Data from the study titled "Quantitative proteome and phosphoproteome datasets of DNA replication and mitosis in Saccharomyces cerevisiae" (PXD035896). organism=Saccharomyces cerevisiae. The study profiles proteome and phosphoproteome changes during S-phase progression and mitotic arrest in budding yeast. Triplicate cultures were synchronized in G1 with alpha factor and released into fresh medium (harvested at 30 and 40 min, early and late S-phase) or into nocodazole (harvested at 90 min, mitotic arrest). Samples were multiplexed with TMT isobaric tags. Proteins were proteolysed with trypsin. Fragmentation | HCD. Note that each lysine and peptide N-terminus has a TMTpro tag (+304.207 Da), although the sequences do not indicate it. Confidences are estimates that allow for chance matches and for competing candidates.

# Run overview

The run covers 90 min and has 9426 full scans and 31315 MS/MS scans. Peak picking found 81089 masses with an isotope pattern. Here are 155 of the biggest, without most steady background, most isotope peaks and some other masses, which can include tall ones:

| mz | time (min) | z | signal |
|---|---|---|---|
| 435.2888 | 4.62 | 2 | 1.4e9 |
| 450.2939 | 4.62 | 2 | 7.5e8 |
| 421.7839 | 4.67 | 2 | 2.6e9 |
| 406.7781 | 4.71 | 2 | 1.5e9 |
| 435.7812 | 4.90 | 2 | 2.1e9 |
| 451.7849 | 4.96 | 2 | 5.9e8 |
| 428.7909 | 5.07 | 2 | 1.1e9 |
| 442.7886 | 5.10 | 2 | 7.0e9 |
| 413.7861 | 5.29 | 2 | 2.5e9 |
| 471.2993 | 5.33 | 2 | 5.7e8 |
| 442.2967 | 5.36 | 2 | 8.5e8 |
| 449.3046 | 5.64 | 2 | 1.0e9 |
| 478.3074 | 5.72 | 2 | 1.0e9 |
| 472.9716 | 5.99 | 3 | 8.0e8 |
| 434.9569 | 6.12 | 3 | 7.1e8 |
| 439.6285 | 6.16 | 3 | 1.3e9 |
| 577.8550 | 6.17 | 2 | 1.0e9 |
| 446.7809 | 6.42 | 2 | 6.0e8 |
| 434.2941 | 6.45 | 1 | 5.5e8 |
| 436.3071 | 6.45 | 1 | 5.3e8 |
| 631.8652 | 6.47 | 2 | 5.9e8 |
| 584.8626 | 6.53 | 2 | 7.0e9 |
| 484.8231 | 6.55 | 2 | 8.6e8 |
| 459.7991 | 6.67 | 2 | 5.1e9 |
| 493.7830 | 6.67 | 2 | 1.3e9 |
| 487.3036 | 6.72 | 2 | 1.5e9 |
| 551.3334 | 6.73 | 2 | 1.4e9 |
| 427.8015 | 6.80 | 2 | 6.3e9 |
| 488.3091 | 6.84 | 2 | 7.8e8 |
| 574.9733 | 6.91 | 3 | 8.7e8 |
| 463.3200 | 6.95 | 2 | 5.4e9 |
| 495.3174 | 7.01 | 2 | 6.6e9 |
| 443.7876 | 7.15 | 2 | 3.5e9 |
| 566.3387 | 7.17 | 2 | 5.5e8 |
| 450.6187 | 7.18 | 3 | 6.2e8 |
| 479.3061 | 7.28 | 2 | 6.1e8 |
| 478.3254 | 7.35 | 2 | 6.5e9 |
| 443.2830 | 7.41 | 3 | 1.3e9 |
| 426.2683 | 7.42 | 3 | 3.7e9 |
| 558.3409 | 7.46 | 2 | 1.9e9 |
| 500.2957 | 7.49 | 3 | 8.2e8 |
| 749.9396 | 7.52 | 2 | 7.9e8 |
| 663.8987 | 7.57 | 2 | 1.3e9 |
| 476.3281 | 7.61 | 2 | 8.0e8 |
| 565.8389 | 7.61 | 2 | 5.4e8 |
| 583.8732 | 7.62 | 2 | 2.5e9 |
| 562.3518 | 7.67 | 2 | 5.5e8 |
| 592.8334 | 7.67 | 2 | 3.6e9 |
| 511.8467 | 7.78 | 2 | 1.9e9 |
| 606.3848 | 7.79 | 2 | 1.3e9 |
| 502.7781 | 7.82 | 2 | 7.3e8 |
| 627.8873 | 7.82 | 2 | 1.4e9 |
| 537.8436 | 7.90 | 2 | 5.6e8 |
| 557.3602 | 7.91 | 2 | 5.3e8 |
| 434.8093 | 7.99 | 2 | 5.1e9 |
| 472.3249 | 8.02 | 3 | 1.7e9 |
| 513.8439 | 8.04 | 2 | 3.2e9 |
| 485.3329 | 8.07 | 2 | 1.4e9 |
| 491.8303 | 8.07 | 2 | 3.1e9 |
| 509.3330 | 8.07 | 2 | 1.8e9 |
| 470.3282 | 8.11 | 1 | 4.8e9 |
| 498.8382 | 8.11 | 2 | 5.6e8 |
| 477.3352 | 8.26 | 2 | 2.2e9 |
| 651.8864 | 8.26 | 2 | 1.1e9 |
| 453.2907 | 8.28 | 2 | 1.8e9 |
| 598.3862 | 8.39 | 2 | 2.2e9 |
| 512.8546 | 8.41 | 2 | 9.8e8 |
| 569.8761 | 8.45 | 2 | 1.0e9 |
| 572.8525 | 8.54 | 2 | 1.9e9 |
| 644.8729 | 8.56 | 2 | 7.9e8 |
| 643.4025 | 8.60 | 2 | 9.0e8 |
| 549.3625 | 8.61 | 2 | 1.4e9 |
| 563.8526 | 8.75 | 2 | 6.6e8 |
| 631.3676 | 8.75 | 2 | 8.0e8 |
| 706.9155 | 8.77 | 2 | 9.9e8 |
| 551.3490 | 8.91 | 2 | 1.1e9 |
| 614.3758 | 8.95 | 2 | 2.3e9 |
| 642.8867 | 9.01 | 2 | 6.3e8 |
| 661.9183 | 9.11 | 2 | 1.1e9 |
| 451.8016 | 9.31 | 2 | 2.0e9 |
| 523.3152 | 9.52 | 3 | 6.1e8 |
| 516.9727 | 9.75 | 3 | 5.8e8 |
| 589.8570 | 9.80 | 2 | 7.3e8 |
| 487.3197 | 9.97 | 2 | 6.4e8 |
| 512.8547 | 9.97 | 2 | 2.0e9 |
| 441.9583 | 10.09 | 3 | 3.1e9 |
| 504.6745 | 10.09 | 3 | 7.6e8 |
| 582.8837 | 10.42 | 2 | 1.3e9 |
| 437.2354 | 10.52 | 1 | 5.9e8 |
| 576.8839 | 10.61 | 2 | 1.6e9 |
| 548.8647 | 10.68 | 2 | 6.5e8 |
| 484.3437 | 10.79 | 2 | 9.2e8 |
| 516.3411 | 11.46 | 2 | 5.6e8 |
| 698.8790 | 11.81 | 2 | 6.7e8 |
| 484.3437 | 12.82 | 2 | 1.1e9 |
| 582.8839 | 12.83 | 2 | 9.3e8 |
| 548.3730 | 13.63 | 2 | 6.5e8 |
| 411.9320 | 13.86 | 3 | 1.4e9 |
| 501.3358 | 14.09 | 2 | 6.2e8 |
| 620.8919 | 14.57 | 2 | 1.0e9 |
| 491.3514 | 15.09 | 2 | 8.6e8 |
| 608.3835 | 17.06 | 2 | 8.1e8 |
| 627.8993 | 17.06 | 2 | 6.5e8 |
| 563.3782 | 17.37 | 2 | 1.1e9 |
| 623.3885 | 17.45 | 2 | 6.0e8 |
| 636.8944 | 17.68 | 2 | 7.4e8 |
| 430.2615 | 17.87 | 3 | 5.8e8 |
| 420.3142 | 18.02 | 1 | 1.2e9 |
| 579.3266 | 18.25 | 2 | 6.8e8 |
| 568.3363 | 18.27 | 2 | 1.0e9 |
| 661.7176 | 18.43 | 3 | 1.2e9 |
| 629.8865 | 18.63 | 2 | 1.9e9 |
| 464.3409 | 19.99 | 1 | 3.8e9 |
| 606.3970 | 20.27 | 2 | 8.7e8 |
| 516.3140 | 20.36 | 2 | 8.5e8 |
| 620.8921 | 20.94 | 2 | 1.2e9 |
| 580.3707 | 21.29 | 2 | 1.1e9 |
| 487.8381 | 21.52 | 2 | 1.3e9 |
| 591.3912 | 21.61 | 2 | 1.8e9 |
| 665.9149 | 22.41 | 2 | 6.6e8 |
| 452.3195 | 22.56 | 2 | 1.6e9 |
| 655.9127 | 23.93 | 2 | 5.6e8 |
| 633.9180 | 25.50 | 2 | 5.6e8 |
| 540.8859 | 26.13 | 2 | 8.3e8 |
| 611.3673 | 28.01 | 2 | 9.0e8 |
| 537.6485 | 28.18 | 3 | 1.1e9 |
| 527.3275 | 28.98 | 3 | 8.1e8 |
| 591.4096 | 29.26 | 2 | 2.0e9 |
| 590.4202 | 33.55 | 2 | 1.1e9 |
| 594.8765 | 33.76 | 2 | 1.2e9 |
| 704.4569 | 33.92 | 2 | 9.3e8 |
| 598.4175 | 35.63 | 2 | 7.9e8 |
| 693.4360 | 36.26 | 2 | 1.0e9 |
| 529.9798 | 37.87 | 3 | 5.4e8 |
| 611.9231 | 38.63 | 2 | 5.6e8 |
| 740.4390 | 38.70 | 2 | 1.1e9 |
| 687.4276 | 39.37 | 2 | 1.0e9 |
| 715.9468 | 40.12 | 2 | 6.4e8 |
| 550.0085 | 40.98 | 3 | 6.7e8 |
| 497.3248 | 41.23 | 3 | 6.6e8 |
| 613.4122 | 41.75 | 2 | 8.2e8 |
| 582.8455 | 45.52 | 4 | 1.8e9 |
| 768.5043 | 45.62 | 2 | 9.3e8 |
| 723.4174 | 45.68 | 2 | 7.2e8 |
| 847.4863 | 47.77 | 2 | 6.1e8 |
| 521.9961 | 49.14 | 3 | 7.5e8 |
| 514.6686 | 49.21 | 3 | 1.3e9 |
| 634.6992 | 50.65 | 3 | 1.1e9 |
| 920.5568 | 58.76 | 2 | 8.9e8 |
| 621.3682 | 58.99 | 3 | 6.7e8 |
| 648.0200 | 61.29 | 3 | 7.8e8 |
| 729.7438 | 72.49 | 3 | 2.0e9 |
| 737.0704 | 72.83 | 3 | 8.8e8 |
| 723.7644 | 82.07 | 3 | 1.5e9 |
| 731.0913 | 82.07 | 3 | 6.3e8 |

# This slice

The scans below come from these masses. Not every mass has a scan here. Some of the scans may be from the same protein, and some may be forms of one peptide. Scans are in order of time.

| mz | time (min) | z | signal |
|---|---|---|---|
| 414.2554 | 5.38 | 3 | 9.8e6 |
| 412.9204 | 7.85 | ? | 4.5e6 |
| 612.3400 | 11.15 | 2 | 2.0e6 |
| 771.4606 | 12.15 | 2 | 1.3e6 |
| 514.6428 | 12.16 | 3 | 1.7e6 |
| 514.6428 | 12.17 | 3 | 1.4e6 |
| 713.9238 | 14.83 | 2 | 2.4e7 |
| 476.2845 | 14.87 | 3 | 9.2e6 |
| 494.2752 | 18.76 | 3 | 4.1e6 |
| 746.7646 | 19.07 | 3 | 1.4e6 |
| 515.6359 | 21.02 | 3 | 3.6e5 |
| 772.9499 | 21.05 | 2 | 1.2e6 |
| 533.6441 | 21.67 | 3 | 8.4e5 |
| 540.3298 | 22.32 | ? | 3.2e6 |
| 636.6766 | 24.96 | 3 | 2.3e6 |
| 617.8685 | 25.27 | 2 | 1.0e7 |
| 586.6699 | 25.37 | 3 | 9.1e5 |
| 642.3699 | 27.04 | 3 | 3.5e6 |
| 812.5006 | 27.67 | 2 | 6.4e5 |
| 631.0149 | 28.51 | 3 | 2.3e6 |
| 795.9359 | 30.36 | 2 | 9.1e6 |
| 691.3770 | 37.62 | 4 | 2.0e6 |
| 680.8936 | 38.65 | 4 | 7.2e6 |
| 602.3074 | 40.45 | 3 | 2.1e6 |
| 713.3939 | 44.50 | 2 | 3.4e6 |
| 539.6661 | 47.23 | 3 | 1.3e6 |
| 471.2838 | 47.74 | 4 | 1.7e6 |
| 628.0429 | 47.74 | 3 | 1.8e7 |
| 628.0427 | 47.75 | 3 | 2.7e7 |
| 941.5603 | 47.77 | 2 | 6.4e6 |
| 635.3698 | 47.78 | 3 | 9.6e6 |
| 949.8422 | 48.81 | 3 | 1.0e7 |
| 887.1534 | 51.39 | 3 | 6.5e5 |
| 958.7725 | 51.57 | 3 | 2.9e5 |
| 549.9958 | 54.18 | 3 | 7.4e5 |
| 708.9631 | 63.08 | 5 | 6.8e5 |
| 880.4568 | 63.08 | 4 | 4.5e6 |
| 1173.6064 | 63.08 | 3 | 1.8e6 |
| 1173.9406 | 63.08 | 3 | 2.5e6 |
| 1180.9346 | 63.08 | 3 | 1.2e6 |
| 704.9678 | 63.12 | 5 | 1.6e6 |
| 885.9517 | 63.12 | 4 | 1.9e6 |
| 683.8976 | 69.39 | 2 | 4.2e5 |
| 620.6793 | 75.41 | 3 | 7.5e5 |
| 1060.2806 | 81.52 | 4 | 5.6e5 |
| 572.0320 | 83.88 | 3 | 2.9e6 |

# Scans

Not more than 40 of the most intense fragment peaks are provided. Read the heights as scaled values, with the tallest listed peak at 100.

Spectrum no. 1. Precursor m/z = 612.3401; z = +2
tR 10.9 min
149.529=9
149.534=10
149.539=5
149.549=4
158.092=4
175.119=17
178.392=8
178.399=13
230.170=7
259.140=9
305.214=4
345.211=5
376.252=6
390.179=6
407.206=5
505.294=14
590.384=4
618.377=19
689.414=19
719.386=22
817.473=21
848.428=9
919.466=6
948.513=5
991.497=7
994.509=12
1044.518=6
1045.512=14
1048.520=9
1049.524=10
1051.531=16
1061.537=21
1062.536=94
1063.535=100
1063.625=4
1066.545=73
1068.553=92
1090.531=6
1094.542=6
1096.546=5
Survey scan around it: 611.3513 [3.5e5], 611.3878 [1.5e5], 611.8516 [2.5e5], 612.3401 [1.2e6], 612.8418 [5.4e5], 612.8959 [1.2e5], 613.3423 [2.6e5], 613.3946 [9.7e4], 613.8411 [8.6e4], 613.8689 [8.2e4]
Best candidate: AELAQMTR
Chance of being right: 99%
Alternatives: n/a
Source protein: Protein STB1 (STB1, P42845)
Interpreted peaks: y1-NH3 = 158.092, y1 = 175.119, y2-NH3 = 259.140, cleaved tag = 305.214, b1 = 376.252, y3-NH3 = 390.179, y3 = 407.206, b2 = 505.294, a3 = 590.384, b3 = 618.377, b4 = 689.414, y6 = 719.386, b5 = 817.473, y7 = 848.428, b6 = 948.513

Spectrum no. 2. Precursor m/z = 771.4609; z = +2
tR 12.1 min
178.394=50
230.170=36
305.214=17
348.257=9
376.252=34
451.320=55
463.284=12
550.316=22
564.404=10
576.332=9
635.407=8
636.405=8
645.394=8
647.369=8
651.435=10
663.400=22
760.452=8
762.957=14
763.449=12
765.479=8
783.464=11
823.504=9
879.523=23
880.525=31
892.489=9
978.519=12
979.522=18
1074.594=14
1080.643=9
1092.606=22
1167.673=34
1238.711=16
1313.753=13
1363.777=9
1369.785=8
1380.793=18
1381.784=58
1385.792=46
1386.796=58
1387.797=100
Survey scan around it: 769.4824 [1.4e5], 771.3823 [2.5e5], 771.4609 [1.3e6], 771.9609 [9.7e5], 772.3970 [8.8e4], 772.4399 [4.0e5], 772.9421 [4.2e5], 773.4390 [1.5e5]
Best candidate: ASSIGGNSIK
Chance of being right: 99%
Alternatives: n/a
Source protein: Fumarate reductase 1 (FRD1, P32614)
Interpreted peaks: cleaved tag = 305.214, a1 = 348.257, b1 = 376.252, y1 = 451.320, b2 = 463.284, b3 = 550.316, y2 = 564.404, a4 = 635.407, b4-H2O = 645.394, y3 = 651.435, b4 = 663.400, y4 = 765.479, y6 = 879.523, b8 = 978.519

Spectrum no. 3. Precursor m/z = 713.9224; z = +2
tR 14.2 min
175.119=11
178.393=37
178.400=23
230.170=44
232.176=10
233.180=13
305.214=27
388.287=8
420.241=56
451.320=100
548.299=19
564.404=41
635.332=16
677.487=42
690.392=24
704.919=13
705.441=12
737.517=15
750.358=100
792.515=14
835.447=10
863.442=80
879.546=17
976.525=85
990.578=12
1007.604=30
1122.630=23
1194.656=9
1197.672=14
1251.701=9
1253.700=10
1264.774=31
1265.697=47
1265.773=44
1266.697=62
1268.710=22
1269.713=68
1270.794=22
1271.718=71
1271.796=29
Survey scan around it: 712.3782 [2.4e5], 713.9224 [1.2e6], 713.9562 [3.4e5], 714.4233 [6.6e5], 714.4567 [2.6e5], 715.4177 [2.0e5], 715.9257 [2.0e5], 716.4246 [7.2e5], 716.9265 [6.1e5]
Best candidate: DQSDLIK
Chance of being right: 98%
Alternatives: n/a
Source protein: Alanine--tRNA ligase, mitochondrial (ALA1, P40825)
Interpreted peaks: cleaved tag = 305.214, b1 = 420.241, y1 = 451.320, b2 = 548.299, y2 = 564.404, b3 = 635.332, y3 = 677.487, precursor-H2O(2+) = 704.919, b4 = 750.358, y4 = 792.515, a5 = 835.447, b5 = 863.442, y5 = 879.546, b6 = 976.525, y6-NH3 = 990.578, y6 = 1007.604

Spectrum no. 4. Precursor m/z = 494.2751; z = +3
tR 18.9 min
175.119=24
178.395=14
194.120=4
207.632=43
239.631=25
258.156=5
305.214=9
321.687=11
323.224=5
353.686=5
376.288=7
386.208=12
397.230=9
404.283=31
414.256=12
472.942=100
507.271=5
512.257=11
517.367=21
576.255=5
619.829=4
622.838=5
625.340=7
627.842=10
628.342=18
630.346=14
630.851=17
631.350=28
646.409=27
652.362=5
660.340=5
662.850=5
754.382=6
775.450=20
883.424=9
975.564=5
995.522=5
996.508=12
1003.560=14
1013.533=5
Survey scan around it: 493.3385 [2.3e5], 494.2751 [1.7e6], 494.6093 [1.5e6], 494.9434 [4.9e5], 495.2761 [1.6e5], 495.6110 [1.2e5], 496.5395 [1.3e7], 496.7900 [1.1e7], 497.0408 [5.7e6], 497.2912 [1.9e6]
Best candidate: VLEELDM(ox)RR
Chance of being right: 99%
Alternatives: n/a
Source protein: ATP-dependent RNA helicase SUB2 (SUB2, Q07478)
Interpreted peaks: y1 = 175.119, y3-CH4SO(2+) = 207.632, y3(2+) = 239.631, cleaved tag = 305.214, y5-CH4SO(2+) = 321.687, y5(2+) = 353.686, a1 = 376.288, b1 = 404.283, y3-CH4SO = 414.256, precursor-CH4SO(3+) = 472.942, b2 = 517.367, y4-NH3 = 576.255, b3 = 646.409, b4 = 775.450, a6 = 975.564, b6 = 1003.560, y8-CH4SO = 1013.533

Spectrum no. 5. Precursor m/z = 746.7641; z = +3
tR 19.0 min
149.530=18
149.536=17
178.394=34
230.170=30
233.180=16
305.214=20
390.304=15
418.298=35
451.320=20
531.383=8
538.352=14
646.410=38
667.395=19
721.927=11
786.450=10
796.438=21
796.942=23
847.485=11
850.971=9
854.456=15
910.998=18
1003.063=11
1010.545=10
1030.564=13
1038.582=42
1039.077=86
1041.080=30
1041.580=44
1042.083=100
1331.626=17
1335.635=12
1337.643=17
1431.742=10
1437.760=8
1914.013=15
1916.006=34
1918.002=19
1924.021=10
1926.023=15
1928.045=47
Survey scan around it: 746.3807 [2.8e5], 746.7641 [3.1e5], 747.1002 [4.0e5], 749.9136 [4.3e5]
Best candidate: IIDSNYKEESK
Chance of being right: 99%
Alternatives: n/a
Source protein: Protein SSO2 (SSO2, P39926)
Interpreted peaks: cleaved tag = 305.214, a1 = 390.304, b1 = 418.298, y1 = 451.320, b2 = 531.383, y2 = 538.352, b3 = 646.410, y3 = 667.395, b7(2+) = 721.927, b8(2+) = 786.450, y4 = 796.438, y8(2+) = 796.942, b5 = 847.485, b9(2+) = 850.971, y9(2+) = 854.456, y10(2+) = 910.998, b6 = 1010.545

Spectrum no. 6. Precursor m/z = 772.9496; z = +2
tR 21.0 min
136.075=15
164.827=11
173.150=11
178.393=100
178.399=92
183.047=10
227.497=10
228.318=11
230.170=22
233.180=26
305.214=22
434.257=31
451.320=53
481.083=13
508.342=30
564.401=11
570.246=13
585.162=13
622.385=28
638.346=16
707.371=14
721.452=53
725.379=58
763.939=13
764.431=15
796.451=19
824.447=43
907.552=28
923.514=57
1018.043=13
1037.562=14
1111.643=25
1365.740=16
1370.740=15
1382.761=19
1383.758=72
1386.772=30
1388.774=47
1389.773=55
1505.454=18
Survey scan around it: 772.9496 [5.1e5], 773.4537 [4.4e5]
Best candidate: EGFSVVNGK
Chance of being right: 99%
Alternatives: n/a
Source protein: Uncharacterized protein YHR127W (YHR127W, P38833)
Interpreted peaks: cleaved tag = 305.214, b1 = 434.257, y1 = 451.320, y2 = 508.342, y3 = 622.385, b3 = 638.346, b4-H2O = 707.371, y4 = 721.452, b4 = 725.379, precursor-H2O(2+) = 763.939, precursor-NH3(2+) = 764.431, a5 = 796.451, b5 = 824.447, y6 = 907.552, b6 = 923.514, b7 = 1037.562, y8 = 1111.643

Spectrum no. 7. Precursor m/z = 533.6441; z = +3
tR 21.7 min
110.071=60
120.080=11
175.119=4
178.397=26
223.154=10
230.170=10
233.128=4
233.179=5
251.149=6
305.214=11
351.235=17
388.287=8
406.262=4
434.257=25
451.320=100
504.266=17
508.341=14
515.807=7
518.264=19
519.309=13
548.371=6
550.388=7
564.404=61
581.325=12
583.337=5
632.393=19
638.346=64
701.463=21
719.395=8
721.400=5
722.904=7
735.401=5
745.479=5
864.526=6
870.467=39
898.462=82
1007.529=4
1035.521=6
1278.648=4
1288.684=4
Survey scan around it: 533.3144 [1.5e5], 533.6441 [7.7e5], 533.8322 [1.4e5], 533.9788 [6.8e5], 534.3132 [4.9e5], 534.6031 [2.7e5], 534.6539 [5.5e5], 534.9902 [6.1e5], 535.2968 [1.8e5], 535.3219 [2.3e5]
Best candidate: EFGPYHIK
Chance of being right: 99%
Alternatives: n/a
Source protein: U3 small nucleolar RNA-associated protein 7 (UTP7, P40055)
Interpreted peaks: H immonium = 110.071, F immonium = 120.080, int. HI-CO = 223.154, int. HI = 251.149, cleaved tag = 305.214, y3(2+) = 351.235, a1 = 406.262, b1 = 434.257, y1 = 451.320, b6(2+) = 518.264, y2 = 564.404, b2 = 581.325, y7(2+) = 583.337, b3 = 638.346, y3 = 701.463, b4 = 735.401, y4 = 864.526, a5 = 870.467, b5 = 898.462, a6 = 1007.529, b6 = 1035.521

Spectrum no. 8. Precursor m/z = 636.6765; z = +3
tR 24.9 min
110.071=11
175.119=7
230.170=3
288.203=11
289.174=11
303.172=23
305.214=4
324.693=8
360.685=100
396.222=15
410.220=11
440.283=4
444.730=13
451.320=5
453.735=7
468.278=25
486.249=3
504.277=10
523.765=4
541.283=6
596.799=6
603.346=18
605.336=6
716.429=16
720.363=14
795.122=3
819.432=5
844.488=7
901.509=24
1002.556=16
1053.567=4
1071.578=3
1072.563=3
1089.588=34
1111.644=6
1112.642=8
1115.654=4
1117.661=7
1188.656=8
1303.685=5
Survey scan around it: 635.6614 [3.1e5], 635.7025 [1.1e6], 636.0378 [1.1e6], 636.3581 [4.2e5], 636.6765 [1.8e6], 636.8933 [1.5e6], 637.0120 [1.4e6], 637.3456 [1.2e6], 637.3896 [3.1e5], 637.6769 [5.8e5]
Best candidate: YHDVSTGQLVSELR
Chance of being right: 99%
Alternatives: n/a
Source protein: U3 small nucleolar RNA-associated protein 7 (UTP7, P40055)
Interpreted peaks: H immonium = 110.071, y1 = 175.119, y2 = 288.203, b2(2+) = 303.172, cleaved tag = 305.214, b3(2+) = 360.685, b4(2+) = 410.220, a1 = 440.283, b5-H2O(2+) = 444.730, b5(2+) = 453.735, b1 = 468.278, y4 = 504.277, b7-H2O(2+) = 523.765, b8(2+) = 596.799, y5 = 603.346, b2 = 605.336, y6 = 716.429, b3 = 720.363, b4 = 819.432, y7 = 844.488, y8 = 901.509, y9 = 1002.556, y10-H2O = 1071.578, y10-NH3 = 1072.563, y10 = 1089.588, y11 = 1188.656, y12 = 1303.685

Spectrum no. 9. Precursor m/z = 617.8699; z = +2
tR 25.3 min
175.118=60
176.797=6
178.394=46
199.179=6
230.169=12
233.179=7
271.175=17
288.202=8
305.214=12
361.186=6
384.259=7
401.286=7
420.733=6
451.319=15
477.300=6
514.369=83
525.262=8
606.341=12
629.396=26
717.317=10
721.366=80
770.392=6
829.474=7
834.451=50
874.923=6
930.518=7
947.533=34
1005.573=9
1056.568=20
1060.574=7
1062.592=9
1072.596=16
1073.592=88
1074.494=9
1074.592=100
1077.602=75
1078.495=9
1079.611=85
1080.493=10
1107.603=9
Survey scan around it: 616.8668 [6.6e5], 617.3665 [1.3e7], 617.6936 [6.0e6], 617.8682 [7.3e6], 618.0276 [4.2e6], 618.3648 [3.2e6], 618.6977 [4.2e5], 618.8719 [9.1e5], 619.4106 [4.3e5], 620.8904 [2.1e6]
Best candidate: TAEDILLR
Chance of being right: 99%
Alternatives: n/a
Source protein: Target of rapamycin complex 2 subunit BIT61 (BIT61, P47041)
Interpreted peaks: y1 = 175.118, y2-NH3 = 271.175, y2 = 288.202, cleaved tag = 305.214, y3-NH3 = 384.259, y3 = 401.286, b2 = 477.300, y4 = 514.369, b3 = 606.341, y5 = 629.396, b4 = 721.366, y7 = 829.474, b5 = 834.451, b6 = 947.533

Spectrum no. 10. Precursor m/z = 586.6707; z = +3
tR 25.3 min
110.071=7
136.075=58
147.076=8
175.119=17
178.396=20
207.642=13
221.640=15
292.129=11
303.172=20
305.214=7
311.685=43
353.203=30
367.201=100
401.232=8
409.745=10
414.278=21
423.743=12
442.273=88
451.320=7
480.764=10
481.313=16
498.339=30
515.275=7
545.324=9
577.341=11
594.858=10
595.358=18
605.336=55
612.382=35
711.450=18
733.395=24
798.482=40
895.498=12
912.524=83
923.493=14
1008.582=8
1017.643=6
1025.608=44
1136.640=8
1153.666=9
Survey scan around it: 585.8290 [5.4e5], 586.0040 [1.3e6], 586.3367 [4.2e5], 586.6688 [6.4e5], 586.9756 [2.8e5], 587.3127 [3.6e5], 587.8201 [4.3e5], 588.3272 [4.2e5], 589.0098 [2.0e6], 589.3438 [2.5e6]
Best candidate: HYQINSVNPLLR
Chance of being right: 99%
Alternatives: n/a
Source protein: RNA-binding protein PIN4 (PIN4, P34217)
Interpreted peaks: H immonium = 110.071, Y immonium = 136.075, y1 = 175.119, b1(2+) = 221.640, int. YQ = 292.129, b2(2+) = 303.172, cleaved tag = 305.214, b3(2+) = 367.201, a1 = 414.278, b4(2+) = 423.743, b1 = 442.273, b5(2+) = 480.764, y4-NH3 = 481.313, y4 = 498.339, b6-H2O(2+) = 515.275, y10(2+) = 577.341, y5-NH3 = 595.358, b2 = 605.336, y5 = 612.382, y6 = 711.450, b3 = 733.395, y7 = 798.482, y8-NH3 = 895.498, y8 = 912.524, y9-NH3 = 1008.582, y9 = 1025.608, y10-NH3 = 1136.640, y10 = 1153.666

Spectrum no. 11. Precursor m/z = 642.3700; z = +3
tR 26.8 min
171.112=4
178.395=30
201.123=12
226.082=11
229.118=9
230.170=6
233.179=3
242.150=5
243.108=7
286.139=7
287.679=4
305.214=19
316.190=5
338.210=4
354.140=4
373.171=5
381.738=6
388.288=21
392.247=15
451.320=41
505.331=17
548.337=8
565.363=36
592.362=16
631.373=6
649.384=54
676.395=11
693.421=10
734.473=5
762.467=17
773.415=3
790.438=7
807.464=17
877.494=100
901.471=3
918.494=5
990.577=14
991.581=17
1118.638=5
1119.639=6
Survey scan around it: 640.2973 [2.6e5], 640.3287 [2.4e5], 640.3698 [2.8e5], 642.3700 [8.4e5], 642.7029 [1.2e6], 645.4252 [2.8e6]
Best candidate: SLSGLDLQNQNK
Chance of being right: 99%
Alternatives: n/a
Source protein: RNA-binding protein PIN4 (PIN4, P34217)
Interpreted peaks: int. GL = 171.112, int. LS = 201.123, int. LD = 229.118, int. LQ = 242.150, int. QN = 243.108, int. GLD = 286.139, cleaved tag = 305.214, int. SGLD = 373.171, b1 = 392.247, y1 = 451.320, b2 = 505.331, y2-NH3 = 548.337, y2 = 565.363, b3 = 592.362, b4-H2O = 631.373, b4 = 649.384, y3-NH3 = 676.395, y3 = 693.421, a5 = 734.473, b5 = 762.467, y4-NH3 = 790.438, y4 = 807.464, b6 = 877.494, y5-NH3 = 918.494, b7 = 990.577, b7 13C = 991.581, b8 = 1118.638, b8 13C = 1119.639

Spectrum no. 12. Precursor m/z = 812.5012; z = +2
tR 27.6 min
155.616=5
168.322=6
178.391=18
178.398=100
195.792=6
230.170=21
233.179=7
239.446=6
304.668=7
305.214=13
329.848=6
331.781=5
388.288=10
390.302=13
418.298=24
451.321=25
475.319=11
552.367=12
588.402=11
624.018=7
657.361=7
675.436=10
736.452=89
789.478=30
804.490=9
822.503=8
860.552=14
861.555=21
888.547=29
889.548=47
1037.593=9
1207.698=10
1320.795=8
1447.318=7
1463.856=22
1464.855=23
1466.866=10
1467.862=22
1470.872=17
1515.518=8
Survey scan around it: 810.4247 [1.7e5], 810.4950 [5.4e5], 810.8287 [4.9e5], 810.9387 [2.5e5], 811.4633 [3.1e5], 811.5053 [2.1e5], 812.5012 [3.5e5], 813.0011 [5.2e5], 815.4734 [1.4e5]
Best candidate: LGLSNVPSTK
Chance of being right: 99%
Alternatives: n/a
Source protein: Protein STB1 (STB1, P42845)
Interpreted peaks: cleaved tag = 305.214, a1 = 390.302, b1 = 418.298, y1 = 451.321, b2 = 475.319, y2 = 552.367, b3 = 588.402, b4 = 675.436, y4 = 736.452, b5 = 789.478, a6 = 860.552, b6 = 888.547

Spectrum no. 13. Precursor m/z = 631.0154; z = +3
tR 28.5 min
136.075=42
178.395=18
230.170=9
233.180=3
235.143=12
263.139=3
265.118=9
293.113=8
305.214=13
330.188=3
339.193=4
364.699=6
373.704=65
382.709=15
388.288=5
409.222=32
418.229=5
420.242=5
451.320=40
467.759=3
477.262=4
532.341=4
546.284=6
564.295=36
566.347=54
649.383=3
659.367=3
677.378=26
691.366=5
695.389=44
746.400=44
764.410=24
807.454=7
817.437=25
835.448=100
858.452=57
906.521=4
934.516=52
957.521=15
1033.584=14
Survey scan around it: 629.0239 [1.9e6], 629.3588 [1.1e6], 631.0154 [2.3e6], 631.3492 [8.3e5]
Best candidate: DGSISAVVYEDK
Chance of being right: 99%
Alternatives: n/a
Source protein: Fumarate reductase 1 (FRD1, P32614)
Interpreted peaks: Y immonium = 136.075, int. VY-CO = 235.143, int. VY = 263.139, int. YE-CO = 265.118, int. YE = 293.113, cleaved tag = 305.214, y3-H2O(2+) = 339.193, b1 = 420.242, y1 = 451.320, b2 = 477.262, b3-H2O = 546.284, b3 = 564.295, y2 = 566.347, a4 = 649.383, b4-H2O = 659.367, b4 = 677.378, y3 = 695.389, b5-H2O = 746.400, b5 = 764.410, a6 = 807.454, b6-H2O = 817.437, b6 = 835.448, y4 = 858.452, a7 = 906.521, b7 = 934.516, y5 = 957.521, b8 = 1033.584

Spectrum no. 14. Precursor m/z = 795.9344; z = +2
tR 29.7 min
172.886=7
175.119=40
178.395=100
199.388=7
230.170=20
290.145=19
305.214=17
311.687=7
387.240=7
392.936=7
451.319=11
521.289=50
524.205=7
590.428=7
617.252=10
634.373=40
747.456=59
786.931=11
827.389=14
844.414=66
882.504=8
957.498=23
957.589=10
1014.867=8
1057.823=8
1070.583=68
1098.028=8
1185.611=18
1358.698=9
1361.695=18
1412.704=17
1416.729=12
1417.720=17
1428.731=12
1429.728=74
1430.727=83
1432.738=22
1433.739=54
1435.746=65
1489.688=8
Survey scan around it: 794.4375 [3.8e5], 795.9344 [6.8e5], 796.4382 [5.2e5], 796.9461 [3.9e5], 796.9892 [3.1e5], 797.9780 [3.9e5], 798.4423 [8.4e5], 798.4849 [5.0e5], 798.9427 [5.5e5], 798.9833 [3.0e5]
Best candidate: TDIIPIASGEDR
Chance of being right: 99%
Alternatives: n/a
Source protein: Ribosomal RNA-processing protein 15 (RRP15, Q06511)
Interpreted peaks: y1 = 175.119, y2 = 290.145, cleaved tag = 305.214, b2 = 521.289, y6-NH3 = 617.252, b3 = 634.373, b4 = 747.456, precursor-H2O(2+) = 786.931, y8-NH3 = 827.389, y8 = 844.414, y9 = 957.498, b6 = 957.589, y10 = 1070.583, y11 = 1185.611

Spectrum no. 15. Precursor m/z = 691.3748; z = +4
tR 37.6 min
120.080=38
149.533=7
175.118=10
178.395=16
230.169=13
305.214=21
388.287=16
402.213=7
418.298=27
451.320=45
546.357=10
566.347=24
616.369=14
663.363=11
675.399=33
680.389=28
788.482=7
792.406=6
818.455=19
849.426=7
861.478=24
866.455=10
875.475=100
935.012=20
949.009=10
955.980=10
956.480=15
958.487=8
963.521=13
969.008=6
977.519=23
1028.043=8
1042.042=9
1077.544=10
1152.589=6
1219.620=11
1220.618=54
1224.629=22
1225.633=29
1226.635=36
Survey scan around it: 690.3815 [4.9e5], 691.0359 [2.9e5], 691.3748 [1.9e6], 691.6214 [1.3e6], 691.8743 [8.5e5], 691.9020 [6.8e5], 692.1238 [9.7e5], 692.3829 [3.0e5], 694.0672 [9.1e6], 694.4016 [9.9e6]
Best candidate: IQEITSVRPYSGNFGENDK
Chance of being right: 90%
Alternatives: n/a
Source protein: Alanine--tRNA ligase, mitochondrial (ALA1, P40825)
Interpreted peaks: F immonium = 120.080, cleaved tag = 305.214, b1 = 418.298, y1 = 451.320, b2 = 546.357, y2 = 566.347, b8(2+) = 616.369, y3-NH3 = 663.363, b3 = 675.399, y3 = 680.389, b4 = 788.482, y4-NH3 = 792.406, b12(2+) = 818.455, y5-NH3 = 849.426, y5 = 866.455, b13(2+) = 875.475, b14(2+) = 949.009, b15-NH3(2+) = 969.008, b15(2+) = 977.519, b16(2+) = 1042.042

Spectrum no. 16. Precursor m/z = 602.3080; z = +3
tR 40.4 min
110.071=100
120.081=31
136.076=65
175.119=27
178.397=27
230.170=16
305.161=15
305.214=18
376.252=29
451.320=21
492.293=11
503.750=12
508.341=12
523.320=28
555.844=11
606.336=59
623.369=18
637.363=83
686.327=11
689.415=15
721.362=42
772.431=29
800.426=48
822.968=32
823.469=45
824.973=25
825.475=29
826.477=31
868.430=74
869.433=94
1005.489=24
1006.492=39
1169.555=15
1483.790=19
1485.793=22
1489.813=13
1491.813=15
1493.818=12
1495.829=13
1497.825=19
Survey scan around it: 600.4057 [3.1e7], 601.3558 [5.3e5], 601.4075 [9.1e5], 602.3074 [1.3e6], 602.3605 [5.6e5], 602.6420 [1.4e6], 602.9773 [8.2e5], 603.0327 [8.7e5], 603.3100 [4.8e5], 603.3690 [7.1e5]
Best candidate: AFNYHFDNGIFR
Chance of being right: 99%
Alternatives: n/a
Source protein: RNA-binding protein PIN4 (PIN4, P34217)
Interpreted peaks: H immonium = 110.071, F immonium = 120.081, Y immonium = 136.076, y1 = 175.119, y2-NH3 = 305.161, cleaved tag = 305.214, b1 = 376.252, y4 = 492.293, b2 = 523.320, y5 = 606.336, b3 = 637.363, y6 = 721.362, a4 = 772.431, b4 = 800.426, y7 = 868.430, y8 = 1005.489

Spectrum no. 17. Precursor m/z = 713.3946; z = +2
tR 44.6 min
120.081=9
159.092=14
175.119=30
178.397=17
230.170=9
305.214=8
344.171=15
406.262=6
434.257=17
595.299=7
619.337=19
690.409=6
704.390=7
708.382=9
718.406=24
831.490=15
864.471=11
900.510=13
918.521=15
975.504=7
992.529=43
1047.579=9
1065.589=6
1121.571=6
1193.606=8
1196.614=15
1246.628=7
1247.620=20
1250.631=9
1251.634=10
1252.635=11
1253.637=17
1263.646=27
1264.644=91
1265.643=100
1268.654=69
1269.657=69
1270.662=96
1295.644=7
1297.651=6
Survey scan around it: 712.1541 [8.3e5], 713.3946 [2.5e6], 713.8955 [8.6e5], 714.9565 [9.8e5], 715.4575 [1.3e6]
Best candidate: QEGVISFWR
Chance of being right: 55%
Alternatives: EQGVISFWR (prob. 45%)
Two adjacent residues could be the other way round.
Source protein: ADP,ATP carrier protein 2 (PET9, P18239), if the peptide is right
Interpreted peaks, assuming the first: F immonium = 120.081, W immonium = 159.092, y1 = 175.119, cleaved tag = 305.214, y2-NH3 = 344.171, y4 = 595.299, b3 = 619.337, a4 = 690.409, precursor-H2O(2+) = 704.390, y5 = 708.382, b4 = 718.406, b5 = 831.490, y7 = 864.471, b6-H2O = 900.510, b6 = 918.521, y8-H2O = 975.504, b7-H2O = 1047.579, b7 = 1065.589

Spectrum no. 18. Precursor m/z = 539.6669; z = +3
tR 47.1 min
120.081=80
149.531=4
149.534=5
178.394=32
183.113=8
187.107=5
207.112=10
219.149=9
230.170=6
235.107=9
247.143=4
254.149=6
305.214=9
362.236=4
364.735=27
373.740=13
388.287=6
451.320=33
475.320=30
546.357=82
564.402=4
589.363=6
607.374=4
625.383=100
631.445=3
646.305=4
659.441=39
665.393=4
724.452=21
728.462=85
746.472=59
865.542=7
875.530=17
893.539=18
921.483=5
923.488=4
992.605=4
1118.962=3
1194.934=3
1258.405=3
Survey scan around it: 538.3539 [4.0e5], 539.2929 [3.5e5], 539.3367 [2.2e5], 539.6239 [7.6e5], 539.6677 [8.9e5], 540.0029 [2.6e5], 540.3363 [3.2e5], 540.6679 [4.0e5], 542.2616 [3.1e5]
Best candidate: GLAISFVSSK
Chance of being right: 99%
Alternatives: n/a
Source protein: ATP-dependent RNA helicase SUB2 (SUB2, Q07478)
Interpreted peaks: F immonium = 120.081, int. VS = 187.107, int. SF-CO = 207.112, int. FV-CO = 219.149, int. SF = 235.107, int. FV = 247.143, cleaved tag = 305.214, b1 = 362.236, y1 = 451.320, b2 = 475.320, b3 = 546.357, y3-H2O = 607.374, y3 = 625.383, a4 = 631.445, b4 = 659.441, y4 = 724.452, b5-H2O = 728.462, b5 = 746.472, a6 = 865.542, b6-H2O = 875.530, b6 = 893.539, b7 = 992.605

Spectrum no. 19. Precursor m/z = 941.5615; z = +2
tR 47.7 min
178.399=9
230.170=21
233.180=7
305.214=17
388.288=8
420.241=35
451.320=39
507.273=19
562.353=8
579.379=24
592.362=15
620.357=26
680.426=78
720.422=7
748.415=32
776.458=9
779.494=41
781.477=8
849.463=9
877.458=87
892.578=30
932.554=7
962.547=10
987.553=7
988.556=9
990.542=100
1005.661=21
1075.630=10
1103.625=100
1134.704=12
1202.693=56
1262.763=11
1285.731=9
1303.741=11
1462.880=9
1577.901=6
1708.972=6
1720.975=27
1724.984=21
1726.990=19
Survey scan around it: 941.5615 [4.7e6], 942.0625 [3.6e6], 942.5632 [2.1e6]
Best candidate: DSLQELLVTQK
Chance of being right: 99%
Alternatives: n/a
Source protein: Pre-mRNA-splicing factor CWC15 (CWC15, Q03772)
Interpreted peaks: cleaved tag = 305.214, b1 = 420.241, y1 = 451.320, b2 = 507.273, y2-NH3 = 562.353, y2 = 579.379, a3 = 592.362, b3 = 620.357, y3 = 680.426, a4 = 720.422, b4 = 748.415, y4 = 779.494, a5 = 849.463, b5 = 877.458, y5 = 892.578, precursor-H2O(2+) = 932.554, a6 = 962.547, b6 = 990.542, y6 = 1005.661, a7 = 1075.630, b7 = 1103.625, y7 = 1134.704, b8 = 1202.693, y8 = 1262.763, b9-H2O = 1285.731, b9 = 1303.741, y10 = 1462.880

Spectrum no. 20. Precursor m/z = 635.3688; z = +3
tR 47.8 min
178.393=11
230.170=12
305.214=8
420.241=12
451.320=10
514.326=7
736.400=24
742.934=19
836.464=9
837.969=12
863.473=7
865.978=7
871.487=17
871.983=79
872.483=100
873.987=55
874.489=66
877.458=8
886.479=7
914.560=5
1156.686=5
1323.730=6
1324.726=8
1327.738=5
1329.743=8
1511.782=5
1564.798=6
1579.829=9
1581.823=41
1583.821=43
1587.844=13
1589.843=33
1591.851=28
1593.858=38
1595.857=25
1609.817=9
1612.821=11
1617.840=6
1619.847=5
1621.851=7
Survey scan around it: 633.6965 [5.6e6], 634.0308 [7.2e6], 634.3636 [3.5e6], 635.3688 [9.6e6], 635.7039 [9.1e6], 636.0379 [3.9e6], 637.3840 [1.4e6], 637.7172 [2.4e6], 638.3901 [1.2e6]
Best candidate: unidentified

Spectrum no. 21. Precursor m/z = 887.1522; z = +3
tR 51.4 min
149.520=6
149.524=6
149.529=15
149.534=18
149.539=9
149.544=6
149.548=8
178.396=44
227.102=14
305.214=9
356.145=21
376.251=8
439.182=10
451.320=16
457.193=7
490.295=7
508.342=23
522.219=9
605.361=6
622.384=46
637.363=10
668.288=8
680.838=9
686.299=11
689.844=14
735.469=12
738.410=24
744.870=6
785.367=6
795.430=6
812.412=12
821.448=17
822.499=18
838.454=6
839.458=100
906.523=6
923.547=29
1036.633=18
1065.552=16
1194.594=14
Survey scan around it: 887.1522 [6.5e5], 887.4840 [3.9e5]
Best candidate: ANFTTPEETTQVITSLNGK
Chance of being right: 99%
Alternatives: n/a
Source protein: RNA-binding protein PIN4 (PIN4, P34217)
Interpreted peaks: int. PE = 227.102, cleaved tag = 305.214, int. PEE = 356.145, b1 = 376.251, y1 = 451.320, int. TPEE = 457.193, b2 = 490.295, y2 = 508.342, y3-NH3 = 605.361, y3 = 622.384, b3 = 637.363, int. PEETTQ = 686.299, y4 = 735.469, b4 = 738.410, b5-H2O = 821.448, y5 = 822.499, b5 = 839.458, y6-NH3 = 906.523, y6 = 923.547, y7 = 1036.633, b7 = 1065.552, b8 = 1194.594

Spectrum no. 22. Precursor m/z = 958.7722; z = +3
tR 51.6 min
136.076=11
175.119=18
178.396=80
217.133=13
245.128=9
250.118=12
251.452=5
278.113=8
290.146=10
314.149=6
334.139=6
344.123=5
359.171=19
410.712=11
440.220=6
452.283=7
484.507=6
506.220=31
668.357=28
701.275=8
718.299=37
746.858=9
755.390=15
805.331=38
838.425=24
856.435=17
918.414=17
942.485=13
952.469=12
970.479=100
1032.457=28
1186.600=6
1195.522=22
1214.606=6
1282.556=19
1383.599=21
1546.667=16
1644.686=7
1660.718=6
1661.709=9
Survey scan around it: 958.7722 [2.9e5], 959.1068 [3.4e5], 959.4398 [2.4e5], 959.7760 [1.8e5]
Best candidate: FTDSTNPFNYTSYNLSPDSEDR
Chance of being right: 99%
Alternatives: n/a
Source protein: Chitin synthase 3 complex protein CSI2 (CSI2, Q08054)
Interpreted peaks: Y immonium = 136.076, y1 = 175.119, int. PF-CO = 217.133, int. PF = 245.128, int. NY-CO = 250.118, int. NY = 278.113, y2 = 290.146, int. NPF = 359.171, b1 = 452.283, y4 = 506.220, b3 = 668.357, y6-NH3 = 701.275, y6 = 718.299, b4 = 755.390, y7 = 805.331, b5-H2O = 838.425, b5 = 856.435, y8 = 918.414, a6 = 942.485, b6-H2O = 952.469, b6 = 970.479, y9 = 1032.457, a8 = 1186.600, y10 = 1195.522, b8 = 1214.606, y11 = 1282.556, y12 = 1383.599, y13 = 1546.667, y14 = 1660.718, y14 13C = 1661.709

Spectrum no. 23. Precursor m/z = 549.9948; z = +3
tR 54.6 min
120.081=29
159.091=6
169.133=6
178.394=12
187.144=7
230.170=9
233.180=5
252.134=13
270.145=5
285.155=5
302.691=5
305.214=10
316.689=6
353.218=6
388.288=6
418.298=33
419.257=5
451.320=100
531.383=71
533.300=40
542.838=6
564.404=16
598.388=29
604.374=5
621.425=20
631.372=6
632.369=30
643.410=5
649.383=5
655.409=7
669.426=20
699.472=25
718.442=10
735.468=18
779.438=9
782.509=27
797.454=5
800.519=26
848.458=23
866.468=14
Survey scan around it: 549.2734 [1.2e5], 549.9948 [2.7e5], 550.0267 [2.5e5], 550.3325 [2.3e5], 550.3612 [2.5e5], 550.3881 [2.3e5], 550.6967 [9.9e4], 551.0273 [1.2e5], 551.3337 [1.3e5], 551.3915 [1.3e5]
Best candidate: NNVFSIAFK
Chance of being right: 99%
Alternatives: n/a
Source protein: Presequence protease, mitochondrial (CYM1, P32898)
Interpreted peaks: F immonium = 120.081, cleaved tag = 305.214, b1 = 419.257, y1 = 451.320, b2 = 533.300, y2 = 598.388, a3 = 604.374, b3 = 632.369, y3 = 669.426, b4 = 779.438, y4 = 782.509, b5-H2O = 848.458, b5 = 866.468

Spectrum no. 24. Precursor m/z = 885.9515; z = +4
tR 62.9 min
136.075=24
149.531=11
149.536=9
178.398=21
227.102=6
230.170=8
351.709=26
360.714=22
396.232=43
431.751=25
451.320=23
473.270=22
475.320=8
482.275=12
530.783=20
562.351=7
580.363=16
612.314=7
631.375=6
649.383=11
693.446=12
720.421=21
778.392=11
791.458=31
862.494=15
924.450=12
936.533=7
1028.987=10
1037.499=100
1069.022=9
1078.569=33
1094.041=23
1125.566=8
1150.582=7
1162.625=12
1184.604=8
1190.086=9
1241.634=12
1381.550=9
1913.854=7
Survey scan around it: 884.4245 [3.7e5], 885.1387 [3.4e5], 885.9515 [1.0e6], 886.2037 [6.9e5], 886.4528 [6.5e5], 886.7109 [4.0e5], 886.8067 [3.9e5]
Best candidate: AVSSAAATDYLLPESNGYLEPENELEK, carrying a sodium ion in place of a proton (+21.982 Da) at an undetermined site
Chance of being right: 90%
Alternatives: n/a
Source protein: U3 small nucleolar RNA-associated protein 7 (UTP7, P40055)
Interpreted peaks: Y immonium = 136.075, int. PE = 227.102, y1 = 451.320, b2 = 475.320, b3 = 562.351, y2 = 580.363, b4-H2O = 631.375, b4 = 649.383, y3 = 693.446, b5 = 720.421, b6 = 791.458, b7 = 862.494, y13(2+) = 924.450, y5 = 936.533, y15-NH3(2+) = 1028.987, y15(2+) = 1037.499, b9 = 1078.569, y16(2+) = 1094.041, y17(2+) = 1150.582, y7 = 1162.625, b10 = 1241.634

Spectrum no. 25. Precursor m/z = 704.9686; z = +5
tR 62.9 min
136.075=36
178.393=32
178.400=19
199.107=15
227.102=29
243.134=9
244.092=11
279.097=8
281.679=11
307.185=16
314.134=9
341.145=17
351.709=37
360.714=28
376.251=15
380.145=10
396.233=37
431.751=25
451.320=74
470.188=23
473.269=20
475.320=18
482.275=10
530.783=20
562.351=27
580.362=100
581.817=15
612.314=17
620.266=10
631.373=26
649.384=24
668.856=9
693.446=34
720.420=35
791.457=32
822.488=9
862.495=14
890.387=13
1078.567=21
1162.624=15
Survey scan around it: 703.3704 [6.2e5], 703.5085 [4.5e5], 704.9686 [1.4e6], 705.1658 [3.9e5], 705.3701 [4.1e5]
Best candidate: AVSSAAATDYLLPESNGYLEPENELEK as its M+2 isotope
Chance of being right: 95%
Alternatives: n/a
Source protein: U3 small nucleolar RNA-associated protein 7 (UTP7, P40055)
Interpreted peaks: Y immonium = 136.075, int. PE-CO = 199.107, int. PE = 227.102, int. LE = 243.134, int. EN = 244.092, int. DY = 279.097, y2-H2O(2+) = 281.679, int. PES = 314.134, int. PEN = 341.145, b1 = 376.251, int. TDY = 380.145, y1 = 451.320, int. EPEN = 470.188, b2 = 475.320, b3 = 562.351, y2 = 580.362, y7(2+) = 581.817, b4-H2O = 631.373, b4 = 649.384, y3 = 693.446, b5 = 720.420, b6 = 791.457, y4 = 822.488, b7 = 862.495, b9 = 1078.567, y7 = 1162.624

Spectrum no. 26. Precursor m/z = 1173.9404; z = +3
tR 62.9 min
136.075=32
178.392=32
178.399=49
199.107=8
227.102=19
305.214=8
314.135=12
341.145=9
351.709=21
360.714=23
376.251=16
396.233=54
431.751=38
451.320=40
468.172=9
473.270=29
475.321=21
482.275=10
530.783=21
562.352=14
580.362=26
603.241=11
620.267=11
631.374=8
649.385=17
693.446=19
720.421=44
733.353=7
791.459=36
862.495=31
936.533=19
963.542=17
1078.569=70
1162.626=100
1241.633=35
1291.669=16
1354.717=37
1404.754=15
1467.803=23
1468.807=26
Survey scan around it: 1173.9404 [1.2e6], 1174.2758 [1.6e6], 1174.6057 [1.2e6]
Best candidate: AVSSAAATDYLLPESNGYLEPENELEK as its M+1 isotope
Chance of being right: 98%
Alternatives: n/a
Source protein: U3 small nucleolar RNA-associated protein 7 (UTP7, P40055)
Interpreted peaks: Y immonium = 136.075, int. PE-CO = 199.107, int. PE = 227.102, cleaved tag = 305.214, int. PES = 314.135, int. PEN = 341.145, b1 = 376.251, y1 = 451.320, b2 = 475.321, b3 = 562.352, y2 = 580.362, b4-H2O = 631.374, b4 = 649.385, y3 = 693.446, b5 = 720.421, b6 = 791.459, b7 = 862.495, y5 = 936.533, b8 = 963.542, b9 = 1078.569, y7 = 1162.626, b10 = 1241.633, y8 = 1291.669, b11 = 1354.717, y9 = 1404.754, b12 = 1467.803, b12 13C = 1468.807

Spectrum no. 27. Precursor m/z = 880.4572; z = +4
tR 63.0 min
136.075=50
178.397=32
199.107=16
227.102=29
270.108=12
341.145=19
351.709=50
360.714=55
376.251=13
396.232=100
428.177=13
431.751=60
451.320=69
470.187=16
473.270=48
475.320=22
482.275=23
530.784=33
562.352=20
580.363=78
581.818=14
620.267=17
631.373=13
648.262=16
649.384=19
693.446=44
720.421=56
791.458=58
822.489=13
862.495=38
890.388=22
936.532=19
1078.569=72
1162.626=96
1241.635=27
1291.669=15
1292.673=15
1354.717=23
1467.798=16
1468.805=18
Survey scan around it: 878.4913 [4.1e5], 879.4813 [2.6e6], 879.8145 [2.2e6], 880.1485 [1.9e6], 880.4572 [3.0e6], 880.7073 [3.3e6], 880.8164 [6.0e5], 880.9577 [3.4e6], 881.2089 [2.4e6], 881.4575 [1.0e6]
Compared with scan 24, this peptide measures about 21.98 Da lighter. Recurring here: that scan's b7, b9, b10, y1, y2, y3, y5 and y7.
Best candidate: AVSSAAATDYLLPESNGYLEPENELEK
Chance of being right: 99%
Alternatives: n/a
Source protein: U3 small nucleolar RNA-associated protein 7 (UTP7, P40055)
Interpreted peaks: Y immonium = 136.075, int. PE-CO = 199.107, int. PE = 227.102, int. PEN = 341.145, b1 = 376.251, int. PESN = 428.177, y1 = 451.320, int. EPEN = 470.187, b2 = 475.320, b3 = 562.352, y2 = 580.363, y7(2+) = 581.818, b4-H2O = 631.373, int. PESNGY = 648.262, b4 = 649.384, y3 = 693.446, b5 = 720.421, b6 = 791.458, y4 = 822.489, b7 = 862.495, y5 = 936.532, b9 = 1078.569, y7 = 1162.626, b10 = 1241.635, y8 = 1291.669, y8 13C = 1292.673, b11 = 1354.717, b12 = 1467.798, b12 13C = 1468.805

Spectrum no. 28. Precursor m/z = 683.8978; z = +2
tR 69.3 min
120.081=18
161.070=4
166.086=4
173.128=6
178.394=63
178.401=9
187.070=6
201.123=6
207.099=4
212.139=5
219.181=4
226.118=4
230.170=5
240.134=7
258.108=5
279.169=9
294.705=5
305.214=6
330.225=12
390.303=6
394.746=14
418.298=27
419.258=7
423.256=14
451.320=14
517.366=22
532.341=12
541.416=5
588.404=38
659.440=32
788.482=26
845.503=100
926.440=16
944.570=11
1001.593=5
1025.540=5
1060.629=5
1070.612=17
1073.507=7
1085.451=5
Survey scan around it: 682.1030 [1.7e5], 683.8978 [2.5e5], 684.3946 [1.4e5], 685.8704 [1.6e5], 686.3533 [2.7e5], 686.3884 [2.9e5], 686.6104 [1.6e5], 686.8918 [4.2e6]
Best candidate: IVAAEGVGSLF
Chance of being right: 99%
Alternatives: n/a
Source protein: ADP,ATP carrier protein 2 (PET9, P18239)
Interpreted peaks: F immonium = 120.081, y1 = 166.086, int. SL-CO = 173.128, int. EG = 187.070, int. SL = 201.123, int. AEG = 258.108, y2 = 279.169, cleaved tag = 305.214, a1 = 390.303, b1 = 418.298, b2 = 517.366, b3 = 588.404, b4 = 659.440, b5 = 788.482, b6 = 845.503, b7 = 944.570, b8 = 1001.593, b9-H2O = 1070.612

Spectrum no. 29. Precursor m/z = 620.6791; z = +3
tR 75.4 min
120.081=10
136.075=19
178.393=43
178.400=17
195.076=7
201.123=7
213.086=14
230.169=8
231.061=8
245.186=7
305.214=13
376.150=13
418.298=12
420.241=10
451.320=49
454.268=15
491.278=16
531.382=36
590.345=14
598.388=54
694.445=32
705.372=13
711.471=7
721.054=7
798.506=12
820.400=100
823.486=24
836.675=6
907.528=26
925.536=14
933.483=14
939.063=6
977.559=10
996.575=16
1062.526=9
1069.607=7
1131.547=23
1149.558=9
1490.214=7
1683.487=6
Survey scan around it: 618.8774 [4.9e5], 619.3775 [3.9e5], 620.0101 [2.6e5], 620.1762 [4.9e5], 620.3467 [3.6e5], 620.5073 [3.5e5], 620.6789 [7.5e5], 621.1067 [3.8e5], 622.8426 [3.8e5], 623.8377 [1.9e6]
Best candidate: DAVDDLESLFK
Chance of being right: 99%
Alternatives: n/a
Source protein: Alanine--tRNA ligase, mitochondrial (ALA1, P40825)
Interpreted peaks: F immonium = 120.081, int. SL = 201.123, int. DD = 231.061, cleaved tag = 305.214, b1 = 420.241, y1 = 451.320, b2 = 491.278, b3 = 590.345, y2 = 598.388, y3-NH3 = 694.445, b4 = 705.372, y3 = 711.471, y4 = 798.506, b5 = 820.400, b6 = 933.483, b7 = 1062.526, b8-H2O = 1131.547, b8 = 1149.558

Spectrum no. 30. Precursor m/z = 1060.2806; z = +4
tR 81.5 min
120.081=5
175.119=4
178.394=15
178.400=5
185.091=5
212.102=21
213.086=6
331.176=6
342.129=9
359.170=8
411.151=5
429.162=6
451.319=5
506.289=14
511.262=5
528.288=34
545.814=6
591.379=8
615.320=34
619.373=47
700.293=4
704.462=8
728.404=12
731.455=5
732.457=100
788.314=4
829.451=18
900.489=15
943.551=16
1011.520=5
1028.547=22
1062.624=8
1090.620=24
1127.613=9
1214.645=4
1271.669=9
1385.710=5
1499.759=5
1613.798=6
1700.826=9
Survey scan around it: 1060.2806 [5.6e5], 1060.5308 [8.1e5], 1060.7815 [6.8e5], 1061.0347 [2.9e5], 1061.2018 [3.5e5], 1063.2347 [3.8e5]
Best candidate: SNLLPNFPDESLMDSPSLYLSNNNGSVQATLSPQQR
Chance of being right: 99%
Alternatives: n/a
Source protein: Protein STB1 (STB1, P42845)
Interpreted peaks: F immonium = 120.081, y1 = 175.119, int. SP = 185.091, int. PN = 212.102, int. PD = 213.086, int. PDE = 342.129, int. PNF = 359.170, int. PDES = 429.162, b2 = 506.289, y4-NH3 = 511.262, y4 = 528.288, a3 = 591.379, y5 = 615.320, b3 = 619.373, int. PNFPDE = 700.293, a4 = 704.462, y6 = 728.404, b4 = 732.457, y7 = 829.451, y8 = 900.489, b6 = 943.551, y9-NH3 = 1011.520, y9 = 1028.547, a7 = 1062.624, b7 = 1090.620, y10 = 1127.613, y11 = 1214.645, y12 = 1271.669, y13 = 1385.710, y14 = 1499.759, y15 = 1613.798, y16 = 1700.826

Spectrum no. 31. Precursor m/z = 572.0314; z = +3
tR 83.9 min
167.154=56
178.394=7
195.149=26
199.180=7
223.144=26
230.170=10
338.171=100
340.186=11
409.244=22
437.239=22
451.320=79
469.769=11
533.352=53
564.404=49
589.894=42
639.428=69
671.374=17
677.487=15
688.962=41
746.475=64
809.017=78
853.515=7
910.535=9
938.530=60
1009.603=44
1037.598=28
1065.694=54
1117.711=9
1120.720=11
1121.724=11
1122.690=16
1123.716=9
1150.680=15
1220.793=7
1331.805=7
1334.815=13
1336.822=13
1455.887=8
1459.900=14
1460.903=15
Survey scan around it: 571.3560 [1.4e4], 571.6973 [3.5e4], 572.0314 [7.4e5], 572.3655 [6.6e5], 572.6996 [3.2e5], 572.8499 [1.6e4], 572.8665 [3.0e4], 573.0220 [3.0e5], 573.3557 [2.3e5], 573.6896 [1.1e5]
Best candidate: no peptide assigned

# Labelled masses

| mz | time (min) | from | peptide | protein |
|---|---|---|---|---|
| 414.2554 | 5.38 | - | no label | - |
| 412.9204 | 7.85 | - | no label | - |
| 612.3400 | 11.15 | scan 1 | AELAQMTR | STB1 |
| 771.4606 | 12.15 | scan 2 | ASSIGGNSIK | FRD1 |
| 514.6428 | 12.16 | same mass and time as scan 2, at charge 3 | ASSIGGNSIK | FRD1 |
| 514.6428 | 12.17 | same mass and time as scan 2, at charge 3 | ASSIGGNSIK | FRD1 |
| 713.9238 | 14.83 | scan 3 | DQSDLIK | ALA1 |
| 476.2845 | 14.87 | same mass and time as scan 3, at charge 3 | DQSDLIK | ALA1 |
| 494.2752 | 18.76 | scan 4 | VLEELDM(ox)RR | SUB2 |
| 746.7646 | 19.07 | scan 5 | IIDSNYKEESK | SSO2 |
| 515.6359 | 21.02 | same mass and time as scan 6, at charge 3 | EGFSVVNGK | YHR127W |
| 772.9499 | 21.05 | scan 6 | EGFSVVNGK | YHR127W |
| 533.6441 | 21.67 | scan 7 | EFGPYHIK | UTP7 |
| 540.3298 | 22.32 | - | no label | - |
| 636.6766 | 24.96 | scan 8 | YHDVSTGQLVSELR | UTP7 |
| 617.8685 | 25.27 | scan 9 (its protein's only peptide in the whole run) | TAEDILLR | BIT61 (rests on one peptide) |
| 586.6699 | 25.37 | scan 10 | HYQINSVNPLLR | PIN4 |
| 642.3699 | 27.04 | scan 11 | SLSGLDLQNQNK | PIN4 |
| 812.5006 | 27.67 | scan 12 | LGLSNVPSTK | STB1 |
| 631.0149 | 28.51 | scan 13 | DGSISAVVYEDK | FRD1 |
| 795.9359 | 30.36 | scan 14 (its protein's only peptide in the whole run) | TDIIPIASGEDR | RRP15 (rests on one peptide) |
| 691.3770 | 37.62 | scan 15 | IQEITSVRPYSGNFGENDK | ALA1 |
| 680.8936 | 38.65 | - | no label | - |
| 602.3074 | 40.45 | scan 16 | AFNYHFDNGIFR | PIN4 |
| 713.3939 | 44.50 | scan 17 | QEGVISFWR (uncertain) | PET9, if the peptide is right |
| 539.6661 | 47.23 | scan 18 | GLAISFVSSK | SUB2 |
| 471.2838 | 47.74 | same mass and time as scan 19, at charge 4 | DSLQELLVTQK | CWC15 |
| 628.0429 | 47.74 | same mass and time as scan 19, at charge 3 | DSLQELLVTQK | CWC15 |
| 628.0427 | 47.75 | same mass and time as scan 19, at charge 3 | DSLQELLVTQK | CWC15 |
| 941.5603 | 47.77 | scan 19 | DSLQELLVTQK | CWC15 |
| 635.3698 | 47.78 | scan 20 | no label | - |
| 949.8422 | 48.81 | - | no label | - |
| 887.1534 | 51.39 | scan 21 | ANFTTPEETTQVITSLNGK | PIN4 |
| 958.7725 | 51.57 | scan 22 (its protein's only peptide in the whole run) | FTDSTNPFNYTSYNLSPDSEDR | CSI2 (rests on one peptide) |
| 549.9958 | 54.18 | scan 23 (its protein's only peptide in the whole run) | NNVFSIAFK | CYM1 (rests on one peptide) |
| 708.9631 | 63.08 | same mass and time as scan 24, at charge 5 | AVSSAAATDYLLPESNGYLEPENELEK + a sodium ion in place of a proton (+21.982 Da) (site open) | UTP7 |
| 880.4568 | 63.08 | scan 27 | AVSSAAATDYLLPESNGYLEPENELEK | UTP7 |
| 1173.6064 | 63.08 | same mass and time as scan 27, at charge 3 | AVSSAAATDYLLPESNGYLEPENELEK | UTP7 |
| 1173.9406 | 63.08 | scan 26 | AVSSAAATDYLLPESNGYLEPENELEK as its M+1 isotope | UTP7 |
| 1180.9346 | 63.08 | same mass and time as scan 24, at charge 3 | AVSSAAATDYLLPESNGYLEPENELEK, carrying a sodium ion in place of a proton (+21.982 Da) at an undetermined site | UTP7 |
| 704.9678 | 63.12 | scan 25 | AVSSAAATDYLLPESNGYLEPENELEK as its M+2 isotope | UTP7 |
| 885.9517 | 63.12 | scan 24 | AVSSAAATDYLLPESNGYLEPENELEK plus a sodium ion in place of a proton (+21.982 Da), site not determined | UTP7 |
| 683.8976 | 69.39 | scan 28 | IVAAEGVGSLF | PET9 |
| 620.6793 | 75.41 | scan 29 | DAVDDLESLFK | ALA1 |
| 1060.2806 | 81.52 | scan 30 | SNLLPNFPDESLMDSPSLYLSNNNGSVQATLSPQQR | STB1 |
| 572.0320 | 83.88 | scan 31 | no label | - |

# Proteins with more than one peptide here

- Scans 1, 12 and 30: 3 peptides of Protein STB1 (STB1, P42845). These scans cover residues 22-29, 33-42 and 260-295 of its 420 residues.
- Scans 2 and 13: 2 peptides of Fumarate reductase 1 (FRD1, P32614). These scans cover residues 36-45 and 170-181 of its 470 residues.
- Scans 3, 15 and 29: 3 peptides of Alanine--tRNA ligase, mitochondrial (ALA1, P40825). These scans cover residues 299-317, 491-497 and 968-978 of its 983 residues.
- Scans 4 and 18: 2 peptides of ATP-dependent RNA helicase SUB2 (SUB2, Q07478). These scans cover residues 220-228 and 404-413 of its 446 residues.
- Scans 7, 8, 24, 25, 26 and 27: 3 peptides of U3 small nucleolar RNA-associated protein 7 (UTP7, P40055). These scans cover residues 56-82, 110-117 and 216-229 of its 554 residues.
- Scans 10, 11, 16 and 21: 4 peptides of RNA-binding protein PIN4 (PIN4, P34217). These scans cover residues 115-126, 131-149, 525-536 and 653-664 of its 668 residues.